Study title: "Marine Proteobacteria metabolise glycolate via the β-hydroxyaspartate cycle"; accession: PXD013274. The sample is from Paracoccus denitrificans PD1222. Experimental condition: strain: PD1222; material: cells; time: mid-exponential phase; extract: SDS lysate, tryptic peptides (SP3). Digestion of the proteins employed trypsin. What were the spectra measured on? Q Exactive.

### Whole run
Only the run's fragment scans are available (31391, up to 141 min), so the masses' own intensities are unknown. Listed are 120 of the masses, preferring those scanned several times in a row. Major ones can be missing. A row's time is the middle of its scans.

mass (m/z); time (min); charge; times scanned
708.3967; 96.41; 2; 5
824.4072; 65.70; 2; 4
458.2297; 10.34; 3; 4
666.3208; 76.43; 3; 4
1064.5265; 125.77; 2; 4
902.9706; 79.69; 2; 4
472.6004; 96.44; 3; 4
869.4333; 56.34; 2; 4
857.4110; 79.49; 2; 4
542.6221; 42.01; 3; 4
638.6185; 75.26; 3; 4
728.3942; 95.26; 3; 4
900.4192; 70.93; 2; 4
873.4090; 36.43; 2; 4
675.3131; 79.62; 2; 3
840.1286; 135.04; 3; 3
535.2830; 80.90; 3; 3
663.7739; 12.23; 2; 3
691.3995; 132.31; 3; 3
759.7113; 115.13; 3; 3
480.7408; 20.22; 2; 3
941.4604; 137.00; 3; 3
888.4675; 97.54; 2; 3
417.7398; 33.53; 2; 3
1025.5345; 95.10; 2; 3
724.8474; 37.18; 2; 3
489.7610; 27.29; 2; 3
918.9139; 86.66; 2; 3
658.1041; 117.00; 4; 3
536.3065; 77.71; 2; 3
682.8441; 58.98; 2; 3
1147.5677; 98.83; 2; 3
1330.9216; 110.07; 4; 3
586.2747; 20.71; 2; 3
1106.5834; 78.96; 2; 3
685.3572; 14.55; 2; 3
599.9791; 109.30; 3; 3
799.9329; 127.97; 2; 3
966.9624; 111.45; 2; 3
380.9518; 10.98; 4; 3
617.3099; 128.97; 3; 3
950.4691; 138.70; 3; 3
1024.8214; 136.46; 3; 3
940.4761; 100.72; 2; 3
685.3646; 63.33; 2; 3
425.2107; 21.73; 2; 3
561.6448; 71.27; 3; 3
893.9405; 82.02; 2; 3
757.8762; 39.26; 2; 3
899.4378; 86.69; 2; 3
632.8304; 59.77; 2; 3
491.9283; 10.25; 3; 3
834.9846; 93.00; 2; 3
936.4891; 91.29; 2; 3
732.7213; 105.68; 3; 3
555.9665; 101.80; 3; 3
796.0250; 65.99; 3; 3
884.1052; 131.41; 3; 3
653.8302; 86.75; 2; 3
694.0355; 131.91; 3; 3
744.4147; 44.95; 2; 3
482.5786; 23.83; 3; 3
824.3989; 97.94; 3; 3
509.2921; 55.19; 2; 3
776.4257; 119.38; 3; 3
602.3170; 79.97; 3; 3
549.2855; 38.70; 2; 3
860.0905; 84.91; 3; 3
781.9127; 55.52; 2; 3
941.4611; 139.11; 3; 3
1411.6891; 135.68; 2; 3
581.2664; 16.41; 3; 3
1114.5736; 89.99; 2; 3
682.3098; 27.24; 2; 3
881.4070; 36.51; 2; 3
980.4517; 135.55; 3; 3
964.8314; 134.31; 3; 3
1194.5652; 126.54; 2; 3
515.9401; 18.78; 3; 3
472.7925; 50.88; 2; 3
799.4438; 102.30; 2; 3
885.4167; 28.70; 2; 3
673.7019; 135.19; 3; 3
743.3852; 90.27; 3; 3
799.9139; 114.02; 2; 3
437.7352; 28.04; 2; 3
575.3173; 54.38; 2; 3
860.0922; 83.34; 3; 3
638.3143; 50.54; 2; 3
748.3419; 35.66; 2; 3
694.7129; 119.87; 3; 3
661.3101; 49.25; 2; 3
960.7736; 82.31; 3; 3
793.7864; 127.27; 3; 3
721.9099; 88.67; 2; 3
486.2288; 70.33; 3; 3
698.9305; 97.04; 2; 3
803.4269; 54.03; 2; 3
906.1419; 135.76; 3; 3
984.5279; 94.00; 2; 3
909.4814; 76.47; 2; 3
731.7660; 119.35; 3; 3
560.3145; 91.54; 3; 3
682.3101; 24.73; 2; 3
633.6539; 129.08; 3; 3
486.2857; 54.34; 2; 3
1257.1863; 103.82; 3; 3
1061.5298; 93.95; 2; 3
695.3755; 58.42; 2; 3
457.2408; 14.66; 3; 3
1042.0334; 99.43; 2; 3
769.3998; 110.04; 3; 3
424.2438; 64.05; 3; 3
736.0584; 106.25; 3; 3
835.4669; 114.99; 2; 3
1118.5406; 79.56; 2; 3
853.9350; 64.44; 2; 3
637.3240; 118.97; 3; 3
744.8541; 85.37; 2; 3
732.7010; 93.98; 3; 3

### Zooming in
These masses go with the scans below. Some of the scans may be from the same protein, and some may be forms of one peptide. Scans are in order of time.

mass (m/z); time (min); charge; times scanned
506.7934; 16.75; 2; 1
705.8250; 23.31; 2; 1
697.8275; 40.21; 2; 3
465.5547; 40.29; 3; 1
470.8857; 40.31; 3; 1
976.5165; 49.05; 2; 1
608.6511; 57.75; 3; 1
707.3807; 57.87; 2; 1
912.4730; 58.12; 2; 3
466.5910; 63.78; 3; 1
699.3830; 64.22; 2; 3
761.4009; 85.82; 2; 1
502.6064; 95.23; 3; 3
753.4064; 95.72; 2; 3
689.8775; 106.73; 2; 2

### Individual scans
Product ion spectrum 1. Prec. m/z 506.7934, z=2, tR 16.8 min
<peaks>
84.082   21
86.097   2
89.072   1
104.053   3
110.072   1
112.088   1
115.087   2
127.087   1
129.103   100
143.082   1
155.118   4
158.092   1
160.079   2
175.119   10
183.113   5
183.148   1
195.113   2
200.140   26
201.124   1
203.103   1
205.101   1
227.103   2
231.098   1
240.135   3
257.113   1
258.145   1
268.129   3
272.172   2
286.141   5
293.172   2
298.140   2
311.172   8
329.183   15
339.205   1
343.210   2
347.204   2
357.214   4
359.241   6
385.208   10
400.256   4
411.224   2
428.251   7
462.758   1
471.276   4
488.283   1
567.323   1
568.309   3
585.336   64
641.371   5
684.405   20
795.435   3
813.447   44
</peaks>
Fragment matches: [(585.336, "y5"), (813.447, "y7"), (200.140, "b2"), (84.082, "imm K-NH3"), (684.405, "y6"), (329.183, "b3"), (175.119, "y1"), (311.172, "b3-H2O"), (428.251, "b4"), (359.241, "y3"), (183.113, "b2-NH3"), (400.256, "a4"), (357.214, "int(KEV)"), (471.276, "y8++"), (795.435, "y7-H2O"), (568.309, "y5-NH3"), (240.135, "int(KE-H2O)"), (411.224, "b4-NH3"), (298.140, "int(PEA)"), (293.172, "y5++"), (227.103, "int(PE)"), (86.097, "imm L/I"), (488.283, "y4"), (158.092, "y1-NH3"), (462.758, "y8-NH3++"), (339.205, "int(KEV-H2O)"), (567.323, "y5-H2O"), (112.088, "imm R-NH3"), (258.145, "int(KE)")]
ID: AKEVPEAIR [firm, 99%]

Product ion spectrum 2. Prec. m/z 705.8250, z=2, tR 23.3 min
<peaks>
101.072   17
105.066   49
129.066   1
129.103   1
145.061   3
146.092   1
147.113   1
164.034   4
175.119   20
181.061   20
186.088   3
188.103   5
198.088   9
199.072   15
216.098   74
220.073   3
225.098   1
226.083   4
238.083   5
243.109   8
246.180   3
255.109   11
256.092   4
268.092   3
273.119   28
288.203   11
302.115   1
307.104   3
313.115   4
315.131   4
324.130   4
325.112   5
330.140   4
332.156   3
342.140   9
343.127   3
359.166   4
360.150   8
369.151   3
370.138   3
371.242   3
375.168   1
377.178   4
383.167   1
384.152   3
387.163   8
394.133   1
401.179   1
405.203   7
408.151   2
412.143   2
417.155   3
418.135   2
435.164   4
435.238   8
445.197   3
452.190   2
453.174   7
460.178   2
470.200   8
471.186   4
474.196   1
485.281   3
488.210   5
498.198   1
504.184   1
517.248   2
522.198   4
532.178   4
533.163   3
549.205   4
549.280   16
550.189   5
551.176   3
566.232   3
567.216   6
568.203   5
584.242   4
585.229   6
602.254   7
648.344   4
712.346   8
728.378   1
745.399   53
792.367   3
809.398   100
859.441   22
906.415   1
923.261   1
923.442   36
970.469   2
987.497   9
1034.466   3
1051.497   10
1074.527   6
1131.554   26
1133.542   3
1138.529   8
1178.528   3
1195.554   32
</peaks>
Fragment matches: [(809.398, "y6"), (216.098, "b2"), (745.399, "y6-CH4SO"), (923.442, "y7"), (1195.554, "y10"), (273.119, "b3"), (1131.554, "y10-CH4SO"), (859.441, "y7-CH4SO"), (175.119, "y1"), (101.072, "imm Q"), (549.280, "y4"), (199.072, "b2-NH3"), (255.109, "b3-H2O"), (288.203, "y2"), (1051.497, "y8"), (342.140, "b4-H2O"), (198.088, "b2-H2O"), (987.497, "y8-CH4SO"), (243.109, "int(QN)"), (712.346, "y5"), (360.150, "b4"), (1138.529, "y9"), (435.238, "y3"), (470.200, "b5-H2O"), (387.163, "int(GSQN)"), (602.254, "b6"), (405.203, "y6++"), (1074.527, "y9-CH4SO"), (585.229, "b6-NH3"), (188.103, "a2"), (488.210, "b5"), (471.186, "b5-NH3"), (256.092, "b3-NH3"), (330.140, "int(SQN)"), (584.242, "b6-H2O"), (648.344, "y5-CH4SO"), (485.281, "y4-CH4SO"), (343.127, "b4-NH3"), (371.242, "y3-CH4SO"), (145.061, "int(GS)"), (1034.466, "y8-NH3"), (792.367, "y6-NH3"), (332.156, "a4"), (1178.528, "y10-NH3"), (186.088, "int(QG)"), (906.415, "y7-NH3"), (401.179, "int(QGSQ)"), (375.168, "int(NPY)")]
ID: SQGSQNPYNM(+15.99)IR [firm, 99%]

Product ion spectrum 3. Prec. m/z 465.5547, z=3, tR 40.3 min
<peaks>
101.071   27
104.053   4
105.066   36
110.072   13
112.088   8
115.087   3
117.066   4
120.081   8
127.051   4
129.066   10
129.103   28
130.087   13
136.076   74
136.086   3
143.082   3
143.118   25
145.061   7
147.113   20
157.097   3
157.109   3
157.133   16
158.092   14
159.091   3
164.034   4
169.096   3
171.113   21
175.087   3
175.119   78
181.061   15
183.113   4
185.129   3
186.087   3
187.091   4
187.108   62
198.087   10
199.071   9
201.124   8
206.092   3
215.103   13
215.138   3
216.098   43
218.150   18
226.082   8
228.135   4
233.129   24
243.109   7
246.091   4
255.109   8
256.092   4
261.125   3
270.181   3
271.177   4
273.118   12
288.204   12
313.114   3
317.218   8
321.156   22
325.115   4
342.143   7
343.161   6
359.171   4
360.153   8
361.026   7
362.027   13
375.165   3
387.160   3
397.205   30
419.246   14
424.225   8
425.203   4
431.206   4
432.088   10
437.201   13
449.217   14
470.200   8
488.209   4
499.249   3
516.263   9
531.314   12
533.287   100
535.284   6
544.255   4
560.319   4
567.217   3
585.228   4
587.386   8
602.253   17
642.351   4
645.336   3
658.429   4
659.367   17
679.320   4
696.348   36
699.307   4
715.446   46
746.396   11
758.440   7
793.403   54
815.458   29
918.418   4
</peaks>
Compared with scan 2, the neutral mass is about 15.99 Da lighter. The peaks in common include that scan's b2, b3, b4, b5, b6, y1 and y2. Moved by the same mass, divided by the ion's charge: scan 2's y3 to 419.246, y4 to 533.287, y5 to 696.348, y6 to 793.403, y6++ to 397.205.
Fragment matches: [(533.287, "y4"), (175.119, "y1"), (136.076, "imm Y"), (793.403, "y6"), (216.098, "b2"), (696.348, "y5"), (397.205, "y6++"), (101.071, "imm Q"), (233.129, "int(PY-CO)"), (602.253, "b6"), (419.246, "y3"), (158.092, "y1-NH3"), (273.118, "b3"), (288.204, "y2"), (198.087, "b2-H2O"), (199.071, "b2-NH3"), (516.263, "y4-NH3"), (255.109, "b3-H2O"), (470.200, "b5-H2O"), (360.153, "b4"), (112.088, "imm R-NH3"), (342.143, "b4-H2O"), (243.109, "int(QN)"), (145.061, "int(GS)"), (271.177, "y2-NH3"), (699.307, "b7"), (246.091, "int(NM)"), (488.209, "b5"), (679.320, "y5-NH3"), (585.228, "b6-NH3"), (127.051, "int(GS-H2O)"), (104.053, "imm M"), (117.066, "int(GS-CO)"), (256.092, "b3-NH3"), (261.125, "int(PY)"), (387.160, "int(GSQN)"), (375.165, "int(NPY)"), (157.109, "y1-H2O"), (186.087, "int(QG)")]
ID: SQGSQNPYNMIR [firm, 99%]

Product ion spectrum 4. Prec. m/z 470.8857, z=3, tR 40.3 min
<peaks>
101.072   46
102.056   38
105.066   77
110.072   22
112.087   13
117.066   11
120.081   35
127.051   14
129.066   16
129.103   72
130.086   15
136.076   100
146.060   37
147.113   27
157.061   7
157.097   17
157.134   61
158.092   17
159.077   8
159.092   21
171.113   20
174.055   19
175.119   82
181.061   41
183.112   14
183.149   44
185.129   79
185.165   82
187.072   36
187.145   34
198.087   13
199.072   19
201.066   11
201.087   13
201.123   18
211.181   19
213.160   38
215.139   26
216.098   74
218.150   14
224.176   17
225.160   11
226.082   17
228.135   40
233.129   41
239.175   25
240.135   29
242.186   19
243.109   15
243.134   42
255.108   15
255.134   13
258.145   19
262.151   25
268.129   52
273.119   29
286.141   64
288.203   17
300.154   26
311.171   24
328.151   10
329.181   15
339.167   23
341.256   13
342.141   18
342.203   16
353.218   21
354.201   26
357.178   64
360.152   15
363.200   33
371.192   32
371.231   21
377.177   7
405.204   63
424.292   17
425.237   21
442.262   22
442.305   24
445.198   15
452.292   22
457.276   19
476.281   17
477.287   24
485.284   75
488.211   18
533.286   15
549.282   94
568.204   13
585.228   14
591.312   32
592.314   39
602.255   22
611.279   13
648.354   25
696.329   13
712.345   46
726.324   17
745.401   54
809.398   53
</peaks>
The same neutral mass as scan 2, in a different charge state, but 17 min later. The peaks in common include scan 2's b5, b6, y1, y2, y4, y5, y6 and y6++.
Fragment matches: [(136.076, "imm Y"), (549.282, "y4"), (175.119, "y1"), (485.284, "y4-CH4SO"), (216.098, "b2"), (405.204, "y6++"), (745.401, "y6-CH4SO"), (809.398, "y6"), (101.072, "imm Q"), (712.345, "y5"), (273.119, "b3"), (602.255, "b6"), (199.072, "b2-NH3"), (342.141, "b4-H2O"), (488.211, "b5"), (288.203, "y2"), (158.092, "y1-NH3"), (255.108, "b3-H2O"), (360.152, "b4"), (585.228, "b6-NH3"), (198.087, "b2-H2O"), (112.087, "imm R-NH3")]
ID: SQGSQNPYNM(+15.99)IR [firm, 99%]

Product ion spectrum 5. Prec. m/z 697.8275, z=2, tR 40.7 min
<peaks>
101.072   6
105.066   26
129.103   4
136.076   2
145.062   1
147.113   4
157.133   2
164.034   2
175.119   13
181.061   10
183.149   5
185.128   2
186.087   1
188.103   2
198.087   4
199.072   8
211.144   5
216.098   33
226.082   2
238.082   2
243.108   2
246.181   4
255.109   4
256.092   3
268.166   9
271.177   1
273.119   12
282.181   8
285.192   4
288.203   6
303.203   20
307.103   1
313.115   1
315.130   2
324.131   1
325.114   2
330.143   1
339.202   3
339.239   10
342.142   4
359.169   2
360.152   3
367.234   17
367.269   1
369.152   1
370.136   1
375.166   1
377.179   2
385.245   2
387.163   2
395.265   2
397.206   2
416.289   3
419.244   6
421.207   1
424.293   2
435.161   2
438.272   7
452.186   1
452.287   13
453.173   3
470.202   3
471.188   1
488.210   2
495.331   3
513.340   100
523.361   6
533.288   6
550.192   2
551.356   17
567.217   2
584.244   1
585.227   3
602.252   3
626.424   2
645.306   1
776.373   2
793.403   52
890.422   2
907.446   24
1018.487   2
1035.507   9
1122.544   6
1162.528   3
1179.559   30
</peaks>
Same neutral mass as scan 3, in a different charge state and at about the same time. The peaks in common include scan 3's b5, b6, y1, y2, y3, y4, y6 and y6++.
Fragment matches: [(793.403, "y6"), (216.098, "b2"), (1179.559, "y10"), (907.446, "y7"), (175.119, "y1"), (273.119, "b3"), (1035.507, "y8"), (199.072, "b2-NH3"), (101.072, "imm Q"), (1122.544, "y9"), (533.288, "y4"), (288.203, "y2"), (419.244, "y3"), (342.142, "b4-H2O"), (198.087, "b2-H2O"), (255.109, "b3-H2O"), (256.092, "b3-NH3"), (360.152, "b4"), (585.227, "b6-NH3"), (602.252, "b6"), (1162.528, "y10-NH3"), (470.202, "b5-H2O"), (387.163, "int(GSQN)"), (1018.487, "y8-NH3"), (243.108, "int(QN)"), (776.373, "y6-NH3"), (188.103, "a2"), (890.422, "y7-NH3"), (397.206, "y6++"), (136.076, "imm Y"), (488.210, "b5"), (645.306, "y11-H2O++"), (584.244, "b6-H2O"), (375.166, "int(NPY)"), (471.188, "b5-NH3"), (330.143, "int(SQN)"), (271.177, "y2-NH3"), (186.087, "int(QG)"), (145.062, "int(GS)")]
ID: SQGSQNPYNMIR [firm, 99%]

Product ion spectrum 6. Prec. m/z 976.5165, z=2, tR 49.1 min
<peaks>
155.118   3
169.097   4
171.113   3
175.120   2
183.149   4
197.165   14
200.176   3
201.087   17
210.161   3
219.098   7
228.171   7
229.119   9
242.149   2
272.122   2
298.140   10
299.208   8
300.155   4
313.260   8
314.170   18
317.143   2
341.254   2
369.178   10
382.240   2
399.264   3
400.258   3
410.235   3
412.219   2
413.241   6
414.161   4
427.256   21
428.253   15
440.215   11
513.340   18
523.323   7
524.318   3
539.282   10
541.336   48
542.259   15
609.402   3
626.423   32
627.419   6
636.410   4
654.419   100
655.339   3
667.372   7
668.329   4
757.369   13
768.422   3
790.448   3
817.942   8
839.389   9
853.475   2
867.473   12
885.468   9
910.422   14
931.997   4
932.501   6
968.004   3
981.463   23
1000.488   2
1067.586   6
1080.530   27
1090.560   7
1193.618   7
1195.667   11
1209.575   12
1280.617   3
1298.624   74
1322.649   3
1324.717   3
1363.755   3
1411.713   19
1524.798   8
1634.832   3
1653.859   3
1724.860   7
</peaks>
Fragment matches: [(654.419, "b6"), (1298.624, "y13"), (541.336, "b5"), (626.423, "a6"), (427.256, "int(AEIL)"), (1411.713, "y14"), (513.340, "a5"), (314.170, "int(AEI)"), (201.087, "y2-H2O"), (542.259, "int(PSNDK)"), (428.253, "b4"), (757.369, "y8"), (867.473, "b17++"), (1195.667, "b11"), (440.215, "int(PAEAA)"), (298.140, "int(PAE)"), (539.282, "int(PAEAAV)"), (369.178, "int(PAEA)"), (229.119, "int(VE)"), (885.468, "y9"), (817.942, "b16++"), (299.208, "b3"), (1524.798, "y15"), (219.098, "y2"), (523.323, "b5-H2O"), (228.171, "b2"), (1724.860, "y17"), (413.241, "int(VAEI)"), (1067.586, "b10"), (932.501, "b18++ isotope"), (414.161, "int(PSND)"), (300.155, "y3-H2O"), (931.997, "b18++"), (169.097, "int(PA)"), (636.410, "b6-H2O"), (410.235, "b4-H2O"), (1280.617, "y13-H2O"), (171.113, "int(VA)"), (200.176, "a2"), (210.161, "b2-H2O"), (1363.755, "b13"), (968.004, "prec-NH3++"), (400.258, "a4"), (1653.859, "y16"), (524.318, "b5-NH3"), (1000.488, "y10"), (272.122, "int(AEA)"), (242.149, "int(AAV)"), (412.219, "int(LPSN)")]
ID: KVAEILPSNDKPAEAAVEA [firm, 99%]

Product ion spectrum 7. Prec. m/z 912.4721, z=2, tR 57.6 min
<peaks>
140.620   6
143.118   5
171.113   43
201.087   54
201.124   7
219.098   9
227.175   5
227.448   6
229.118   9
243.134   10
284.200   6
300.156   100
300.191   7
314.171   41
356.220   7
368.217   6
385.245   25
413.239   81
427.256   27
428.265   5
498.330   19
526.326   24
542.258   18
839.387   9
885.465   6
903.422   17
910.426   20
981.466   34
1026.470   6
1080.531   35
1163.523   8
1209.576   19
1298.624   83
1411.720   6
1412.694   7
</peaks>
Against scan 6, this peptide measures about 128.09 Da lighter. The peaks in common include scan 6's y2, y9, y13 and y14. Shifted by that mass: scan 6's b3 to 171.113 (b2 here), b4 to 300.156 (b3 here), b5 to 413.239 (b4 here), b6 to 526.326 (b5 here).
Fragment matches: [(300.156, "b3"), (1298.624, "y13"), (413.239, "b4"), (201.087, "y2-H2O"), (171.113, "b2"), (314.171, "int(AEI)"), (427.256, "int(AEIL)"), (385.245, "a4"), (526.326, "b5"), (498.330, "a5"), (542.258, "int(PSNDK)"), (243.134, "int(EI)"), (219.098, "y2"), (229.118, "int(VE)"), (356.220, "int(EIL)"), (201.124, "int(VE-CO)"), (1411.720, "y14"), (885.465, "y9"), (143.118, "a2"), (227.175, "int(IL)")]
ID: VAEILPSNDKPAEAAVEA [good, 90%]

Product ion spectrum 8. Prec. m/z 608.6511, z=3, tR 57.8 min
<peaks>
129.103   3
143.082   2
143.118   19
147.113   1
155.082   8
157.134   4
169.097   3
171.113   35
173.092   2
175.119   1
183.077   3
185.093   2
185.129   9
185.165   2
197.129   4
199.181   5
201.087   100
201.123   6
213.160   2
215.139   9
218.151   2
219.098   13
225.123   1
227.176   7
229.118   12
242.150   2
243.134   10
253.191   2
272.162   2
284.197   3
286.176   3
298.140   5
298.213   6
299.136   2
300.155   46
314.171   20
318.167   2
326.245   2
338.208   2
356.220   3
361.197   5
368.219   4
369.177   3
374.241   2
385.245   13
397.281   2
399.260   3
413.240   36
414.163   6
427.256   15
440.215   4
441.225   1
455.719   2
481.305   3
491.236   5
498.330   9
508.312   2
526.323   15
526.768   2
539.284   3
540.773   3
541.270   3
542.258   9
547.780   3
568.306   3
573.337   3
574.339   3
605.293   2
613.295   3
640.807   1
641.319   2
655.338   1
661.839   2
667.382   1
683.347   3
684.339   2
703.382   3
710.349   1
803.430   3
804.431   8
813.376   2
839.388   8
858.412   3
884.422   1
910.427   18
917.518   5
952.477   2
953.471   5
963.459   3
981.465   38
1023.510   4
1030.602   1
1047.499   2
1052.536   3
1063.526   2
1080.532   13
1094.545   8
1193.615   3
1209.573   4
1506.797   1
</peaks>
Same neutral mass as scan 7, at another charge and at about the same time. Recurring here: that scan's b2, b3, b4, b5 and y2.
Fragment matches: [(201.087, "y2-H2O"), (300.155, "b3"), (413.240, "b4"), (171.113, "b2"), (314.171, "int(AEI)"), (143.118, "a2"), (526.323, "b5"), (427.256, "int(AEIL)"), (219.098, "y2"), (385.245, "a4"), (229.118, "int(VE)"), (243.134, "int(EI)"), (542.258, "int(PSNDK)"), (498.330, "a5"), (215.139, "int(EI-CO)"), (227.176, "int(IL)"), (201.123, "int(VE-CO)"), (414.163, "int(PSND)"), (199.181, "int(IL-CO)"), (298.140, "int(PAE)"), (440.215, "int(PAEAA)"), (369.177, "int(PAEA)"), (803.430, "b16++"), (169.097, "int(PA)"), (539.284, "int(PAEAAV)"), (356.220, "int(EIL)"), (242.150, "int(AAV)"), (299.136, "int(PSN)"), (318.167, "y3"), (143.082, "int(AA)"), (338.208, "int(EIL-H2O)"), (508.312, "b5-H2O"), (272.162, "a3"), (185.093, "int(PS)"), (225.123, "int(EI-H2O)"), (640.807, "y13-H2O++")]
ID: VAEILPSNDKPAEAAVEA [good, 90%]

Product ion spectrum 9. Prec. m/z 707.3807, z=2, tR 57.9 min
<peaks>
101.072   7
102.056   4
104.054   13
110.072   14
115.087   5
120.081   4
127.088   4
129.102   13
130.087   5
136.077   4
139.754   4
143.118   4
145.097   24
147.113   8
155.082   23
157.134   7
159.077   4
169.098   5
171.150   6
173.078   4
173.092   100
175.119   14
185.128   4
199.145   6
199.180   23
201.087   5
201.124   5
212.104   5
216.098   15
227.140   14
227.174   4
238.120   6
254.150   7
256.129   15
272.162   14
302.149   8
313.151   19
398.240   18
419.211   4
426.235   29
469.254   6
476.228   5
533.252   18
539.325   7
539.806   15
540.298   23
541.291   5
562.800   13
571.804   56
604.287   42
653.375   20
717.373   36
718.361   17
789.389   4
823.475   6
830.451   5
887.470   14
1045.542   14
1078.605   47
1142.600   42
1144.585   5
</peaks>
Fragment matches: [(173.092, "b2"), (571.804, "y12++"), (1078.605, "y12-CH4SO"), (1142.600, "y12"), (604.287, "y6"), (717.373, "y7"), (426.235, "b5"), (145.097, "a2"), (199.180, "int(II-CO)"), (155.082, "b2-H2O"), (653.375, "y7-CH4SO"), (313.151, "int(PGTG)"), (533.252, "y5"), (398.240, "a5"), (256.129, "int(PGT)"), (539.806, "y12-CH4SO++"), (216.098, "int(GTG)"), (887.470, "y9"), (272.162, "b3"), (1045.542, "y11"), (175.119, "y1"), (562.800, "y12-H2O++"), (104.054, "imm M"), (254.150, "b3-H2O"), (157.134, "int(IA-CO)"), (238.120, "int(PGT-H2O)"), (469.254, "y5-CH4SO"), (823.475, "y9-CH4SO"), (212.104, "int(GGP)"), (830.451, "y8"), (476.228, "y4"), (159.077, "int(GT)"), (419.211, "y3"), (227.174, "int(II)"), (185.128, "int(IA)")]
ID: TAVPGTGIIAGGPM(+15.99)R [firm, 99%]

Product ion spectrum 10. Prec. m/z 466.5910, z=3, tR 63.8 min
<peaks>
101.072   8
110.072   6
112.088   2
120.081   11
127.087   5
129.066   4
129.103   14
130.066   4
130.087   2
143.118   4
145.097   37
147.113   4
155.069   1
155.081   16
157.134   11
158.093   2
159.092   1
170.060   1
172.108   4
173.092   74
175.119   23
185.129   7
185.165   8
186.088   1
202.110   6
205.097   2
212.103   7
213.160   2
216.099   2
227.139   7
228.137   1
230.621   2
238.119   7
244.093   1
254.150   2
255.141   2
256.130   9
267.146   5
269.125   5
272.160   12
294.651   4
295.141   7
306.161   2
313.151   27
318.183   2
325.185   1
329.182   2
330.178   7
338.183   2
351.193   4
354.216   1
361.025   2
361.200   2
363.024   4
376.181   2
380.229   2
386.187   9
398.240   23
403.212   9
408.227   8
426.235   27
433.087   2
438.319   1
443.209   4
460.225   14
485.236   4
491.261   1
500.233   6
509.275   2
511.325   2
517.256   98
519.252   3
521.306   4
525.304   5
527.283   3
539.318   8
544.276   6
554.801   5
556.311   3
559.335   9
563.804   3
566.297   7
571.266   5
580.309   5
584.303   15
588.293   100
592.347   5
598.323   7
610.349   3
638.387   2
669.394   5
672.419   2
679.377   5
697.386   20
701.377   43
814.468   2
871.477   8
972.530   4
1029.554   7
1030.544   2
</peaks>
Relative to scan 9, the neutral mass is about 16.00 Da lighter. Shared peaks include scan 9's b2, b3, b5 and y1. Shifted by that mass: scan 9's y3 to 403.212, y5 to 517.256, y6 to 588.293, y7 to 701.377, y8 to 814.468.
Fragment matches: [(588.293, "y6"), (517.256, "y5"), (173.092, "b2"), (701.377, "y7"), (145.097, "a2"), (313.151, "int(PGTG)"), (426.235, "b5"), (398.240, "a5"), (175.119, "y1"), (697.386, "b8"), (155.081, "b2-H2O"), (584.303, "b7"), (272.160, "b3"), (157.134, "int(IA-CO)"), (256.130, "int(PGT)"), (403.212, "y3"), (386.187, "y3-NH3"), (101.072, "int(AG-CO)"), (408.227, "b5-H2O"), (871.477, "y9"), (539.318, "int(PGTGII)"), (566.297, "b7-H2O"), (1029.554, "y11"), (185.129, "int(IA)"), (238.119, "int(PGT-H2O)"), (212.103, "int(GGP)"), (202.110, "y3++"), (500.233, "y5-NH3"), (679.377, "b8-H2O"), (554.801, "y12-H2O++"), (571.266, "y6-NH3"), (669.394, "a8"), (443.209, "y4-NH3"), (129.066, "int(AG)"), (972.530, "y10"), (351.193, "y7++"), (294.651, "y6++"), (563.804, "y12++"), (527.283, "b6"), (556.311, "a7"), (230.621, "y4++"), (158.093, "y1-NH3"), (814.468, "y8"), (112.088, "imm R-NH3"), (509.275, "b6-H2O"), (306.161, "y2"), (216.099, "int(GTG)"), (254.150, "b3-H2O"), (329.182, "int(GTGI)"), (186.088, "int(AGG)"), (325.185, "int(AVPG)")]
ID: TAVPGTGIIAGGPMR [firm, 99%]

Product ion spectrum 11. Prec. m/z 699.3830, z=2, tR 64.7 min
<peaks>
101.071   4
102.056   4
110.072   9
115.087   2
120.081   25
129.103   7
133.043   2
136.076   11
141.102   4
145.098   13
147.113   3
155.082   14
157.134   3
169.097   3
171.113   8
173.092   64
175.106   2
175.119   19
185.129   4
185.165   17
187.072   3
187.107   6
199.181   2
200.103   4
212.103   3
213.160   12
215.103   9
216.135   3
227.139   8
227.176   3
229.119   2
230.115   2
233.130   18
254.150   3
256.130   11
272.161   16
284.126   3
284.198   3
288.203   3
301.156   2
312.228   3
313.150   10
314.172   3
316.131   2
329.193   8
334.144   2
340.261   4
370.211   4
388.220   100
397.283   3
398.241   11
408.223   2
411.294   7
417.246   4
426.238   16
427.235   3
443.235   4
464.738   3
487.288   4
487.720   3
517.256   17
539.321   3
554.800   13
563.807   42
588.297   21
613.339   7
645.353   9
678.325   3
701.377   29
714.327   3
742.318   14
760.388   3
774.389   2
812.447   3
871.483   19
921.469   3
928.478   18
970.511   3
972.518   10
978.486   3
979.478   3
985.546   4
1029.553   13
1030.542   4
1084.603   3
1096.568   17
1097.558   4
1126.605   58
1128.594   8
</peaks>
Same neutral mass as scan 10, at another charge. Recurring here: that scan's b5, y1, y5, y6, y7, y9, y11 and y12++.
Fragment matches: [(173.092, "b2"), (1126.605, "y12"), (563.807, "y12++"), (701.377, "y7"), (588.297, "y6"), (871.483, "y9"), (175.119, "y1"), (517.256, "y5"), (426.238, "b5"), (272.161, "b3"), (155.082, "b2-H2O"), (145.098, "a2"), (554.800, "y12-H2O++"), (1029.553, "y11"), (256.130, "int(PGT)"), (398.241, "a5"), (313.150, "int(PGTG)"), (171.113, "int(AV)"), (613.339, "y13++"), (185.129, "int(IA)"), (254.150, "b3-H2O"), (227.176, "int(II)"), (284.198, "int(GII)"), (539.321, "int(PGTGII)"), (212.103, "int(GGP)"), (157.134, "int(IA-CO)"), (408.223, "b5-H2O"), (199.181, "int(II-CO)")]
ID: TAVPGTGIIAGGPMR [firm, 99%]

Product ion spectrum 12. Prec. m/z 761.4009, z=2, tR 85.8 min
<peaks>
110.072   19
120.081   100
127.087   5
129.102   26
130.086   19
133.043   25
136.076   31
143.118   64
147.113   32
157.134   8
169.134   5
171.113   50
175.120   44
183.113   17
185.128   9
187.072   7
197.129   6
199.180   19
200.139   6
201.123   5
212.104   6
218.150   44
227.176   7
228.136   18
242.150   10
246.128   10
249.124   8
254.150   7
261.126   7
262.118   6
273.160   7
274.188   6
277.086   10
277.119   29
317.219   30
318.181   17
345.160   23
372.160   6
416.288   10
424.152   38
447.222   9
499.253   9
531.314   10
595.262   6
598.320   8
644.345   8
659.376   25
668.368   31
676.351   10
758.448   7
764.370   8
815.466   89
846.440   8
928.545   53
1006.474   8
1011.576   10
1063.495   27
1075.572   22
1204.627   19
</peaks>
Fragment matches: [(120.081, "imm F"), (815.466, "y8"), (143.118, "a2"), (928.545, "y9"), (171.113, "b2"), (218.150, "y2"), (424.152, "int(FEM(+15.99))"), (147.113, "y1"), (317.219, "y3"), (277.119, "int(FE)"), (129.102, "y1-H2O"), (659.376, "y6"), (1075.572, "y10"), (130.086, "y1-NH3"), (1204.627, "y11"), (228.136, "int(VQ)"), (318.181, "b3"), (416.288, "y4"), (277.086, "int(EM(+15.99))"), (676.351, "y12++"), (531.314, "y5"), (447.222, "b4"), (764.370, "b7"), (249.124, "int(FE-CO)"), (758.448, "y7"), (261.126, "int(M(+15.99)L)"), (200.139, "y2-H2O"), (201.123, "y2-NH3")]
ID: AVFEM(+15.99)LGVQDVVAK [firm, 99%]

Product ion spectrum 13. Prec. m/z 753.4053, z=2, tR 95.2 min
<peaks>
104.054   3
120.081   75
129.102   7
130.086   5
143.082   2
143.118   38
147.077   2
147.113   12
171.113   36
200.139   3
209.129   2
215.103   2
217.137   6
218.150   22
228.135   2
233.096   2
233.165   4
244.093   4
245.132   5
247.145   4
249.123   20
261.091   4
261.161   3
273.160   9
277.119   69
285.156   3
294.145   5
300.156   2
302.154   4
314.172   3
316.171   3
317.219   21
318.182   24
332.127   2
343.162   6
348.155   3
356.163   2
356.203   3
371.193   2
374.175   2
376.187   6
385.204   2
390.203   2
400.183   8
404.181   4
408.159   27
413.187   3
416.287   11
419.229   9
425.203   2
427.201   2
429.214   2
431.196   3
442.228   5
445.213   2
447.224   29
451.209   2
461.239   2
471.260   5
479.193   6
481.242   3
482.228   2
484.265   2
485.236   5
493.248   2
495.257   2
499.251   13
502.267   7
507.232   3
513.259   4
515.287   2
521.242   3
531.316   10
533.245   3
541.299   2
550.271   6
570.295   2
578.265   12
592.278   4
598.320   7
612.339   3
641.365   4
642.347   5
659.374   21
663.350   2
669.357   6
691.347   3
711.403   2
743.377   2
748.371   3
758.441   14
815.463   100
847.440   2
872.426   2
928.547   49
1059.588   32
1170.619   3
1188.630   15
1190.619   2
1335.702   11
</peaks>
Compared with scan 12, the neutral mass is about 15.99 Da lighter. Recurring here: scan 12's y2, y3, y4, y5, y6, y7, y8 and y9. Moved by the same mass: scan 12's b7 to 748.371, y10 to 1059.588, y11 to 1188.630.
Fragment matches: [(815.463, "y8"), (120.081, "imm F"), (277.119, "int(FE)"), (928.547, "y9"), (143.118, "a2"), (171.113, "b2"), (1059.588, "y10"), (447.224, "b4"), (408.159, "int(FEM)"), (318.182, "b3"), (218.150, "y2"), (659.374, "y6"), (317.219, "y3"), (249.123, "int(FE-CO)"), (1188.630, "y11"), (758.441, "y7"), (578.265, "b5"), (147.113, "y1"), (1335.702, "y12"), (416.287, "y4"), (531.316, "y5"), (419.229, "a4"), (400.183, "int(GVQD)"), (129.102, "y1-H2O"), (550.271, "a5"), (217.137, "int(ML-CO)"), (343.162, "int(VQD)"), (376.187, "int(VFE)"), (642.347, "y6-NH3"), (245.132, "int(ML)"), (130.086, "y1-NH3"), (442.228, "int(VQDV)"), (261.091, "int(EM)"), (244.093, "int(QD)"), (641.365, "y6-H2O"), (247.145, "int(VF)"), (302.154, "int(MLG)"), (431.196, "int(EMLG)"), (1170.619, "y11-H2O"), (521.242, "int(FEML)"), (748.371, "b7"), (285.156, "int(GVQ)"), (104.054, "imm M"), (691.347, "b6"), (200.139, "y2-H2O"), (314.172, "int(DVV)"), (228.135, "int(VQ)"), (356.163, "int(EML-H2O)"), (374.175, "int(EML)"), (233.096, "int(EM-CO)"), (215.103, "int(DV)"), (429.214, "b4-H2O"), (663.350, "a6"), (847.440, "b8")]
ID: AVFEMLGVQDVVAK [firm, 99%]

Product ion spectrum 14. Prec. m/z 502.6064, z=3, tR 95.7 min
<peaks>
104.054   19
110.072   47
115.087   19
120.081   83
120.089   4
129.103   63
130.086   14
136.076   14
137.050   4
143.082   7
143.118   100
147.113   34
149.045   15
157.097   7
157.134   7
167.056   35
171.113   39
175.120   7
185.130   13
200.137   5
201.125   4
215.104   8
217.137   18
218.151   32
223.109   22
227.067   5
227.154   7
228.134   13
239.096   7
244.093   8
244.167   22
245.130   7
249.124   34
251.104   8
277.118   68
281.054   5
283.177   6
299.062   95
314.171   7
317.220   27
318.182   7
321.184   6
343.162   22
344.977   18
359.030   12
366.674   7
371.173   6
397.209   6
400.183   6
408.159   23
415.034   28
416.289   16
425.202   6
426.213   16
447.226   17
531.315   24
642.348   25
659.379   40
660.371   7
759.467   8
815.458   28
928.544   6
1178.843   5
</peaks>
The same neutral mass as scan 13, at another charge. Shared peaks include scan 13's y1, y2, y3, y4, y5, y6, y8 and y9.
Fragment matches: [(143.118, "a2"), (120.081, "imm F"), (277.118, "int(FE)"), (129.103, "y1-H2O"), (659.379, "y6"), (171.113, "b2"), (147.113, "y1"), (249.124, "int(FE-CO)"), (218.151, "y2"), (815.458, "y8"), (317.220, "y3"), (642.348, "y6-NH3"), (531.315, "y5"), (408.159, "int(FEM)"), (343.162, "int(VQD)"), (104.054, "imm M"), (217.137, "int(ML-CO)"), (447.226, "b4"), (416.289, "y4"), (130.086, "y1-NH3"), (228.134, "int(VQ)"), (215.104, "int(DV)"), (244.093, "int(QD)"), (245.130, "int(ML)"), (314.171, "int(DVV)"), (157.097, "int(GV)"), (318.182, "b3"), (321.184, "y6-H2O++"), (400.183, "int(GVQD)"), (928.544, "y9"), (200.137, "y4-NH3++"), (201.125, "y2-NH3")]
ID: AVFEMLGVQDVVAK [firm, 99%]

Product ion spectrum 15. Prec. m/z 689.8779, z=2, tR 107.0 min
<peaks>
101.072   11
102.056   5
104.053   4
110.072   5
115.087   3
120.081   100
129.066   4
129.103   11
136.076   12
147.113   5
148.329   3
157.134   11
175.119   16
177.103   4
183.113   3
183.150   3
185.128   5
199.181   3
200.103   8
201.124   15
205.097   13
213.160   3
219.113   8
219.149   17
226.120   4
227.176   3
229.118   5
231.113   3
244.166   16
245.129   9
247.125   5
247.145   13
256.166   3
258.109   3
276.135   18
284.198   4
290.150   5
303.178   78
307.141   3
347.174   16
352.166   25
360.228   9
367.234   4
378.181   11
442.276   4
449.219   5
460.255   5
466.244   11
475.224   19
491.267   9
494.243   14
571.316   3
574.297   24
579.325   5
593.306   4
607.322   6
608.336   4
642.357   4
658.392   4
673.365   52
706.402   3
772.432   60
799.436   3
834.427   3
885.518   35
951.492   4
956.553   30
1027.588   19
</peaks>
Fragment matches: [(120.081, "imm F"), (303.178, "y2"), (772.432, "y7"), (673.365, "y6"), (885.518, "y8"), (956.553, "y9"), (352.166, "b3"), (574.297, "y5"), (1027.588, "y10"), (475.224, "y4"), (276.135, "int(GFA)"), (347.174, "int(GFAA)"), (175.119, "y1"), (494.243, "b5"), (205.097, "b2"), (466.244, "a5"), (101.072, "imm Q"), (157.134, "int(AL-CO)"), (219.113, "int(FA)"), (607.322, "b6"), (290.150, "int(FAA)"), (185.128, "int(AL)"), (579.325, "y11-NH3++"), (284.198, "int(ALV)"), (177.103, "a2"), (706.402, "b7"), (213.160, "int(LV)"), (256.166, "int(AAL)")]
ID: FGFAALVVVGDQR [firm, 99%]

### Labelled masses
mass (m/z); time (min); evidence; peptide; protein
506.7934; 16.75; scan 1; AKEVPEAIR; rpsE
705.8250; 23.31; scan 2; SQGSQNPYNM(+15.99)IR; rpsE
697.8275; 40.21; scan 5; SQGSQNPYNMIR; rpsE
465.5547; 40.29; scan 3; SQGSQNPYNMIR; rpsE
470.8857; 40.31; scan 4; SQGSQNPYNM(+15.99)IR; rpsE
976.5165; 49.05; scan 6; KVAEILPSNDKPAEAAVEA; rpsE
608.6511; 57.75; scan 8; VAEILPSNDKPAEAAVEA; rpsE
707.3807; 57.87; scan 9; TAVPGTGIIAGGPM(+15.99)R; rpsE
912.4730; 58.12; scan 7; VAEILPSNDKPAEAAVEA; rpsE
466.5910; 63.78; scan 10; TAVPGTGIIAGGPMR; rpsE
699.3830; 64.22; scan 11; TAVPGTGIIAGGPMR; rpsE
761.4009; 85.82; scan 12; AVFEM(+15.99)LGVQDVVAK; rpsE
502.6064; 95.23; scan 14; AVFEMLGVQDVVAK; rpsE
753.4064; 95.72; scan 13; AVFEMLGVQDVVAK; rpsE
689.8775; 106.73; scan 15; FGFAALVVVGDQR; rpsE

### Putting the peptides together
- Scans 1, 2, 3, 4, 5, 6, 7, 8, 9, 10, 11, 12, 13, 14 and 15: 7 peptides of Small ribosomal subunit protein uS5 (rpsE, A1B044). These scans cover residues 40-52, 62-70, 108-148 and 170-188 of its 188 residues.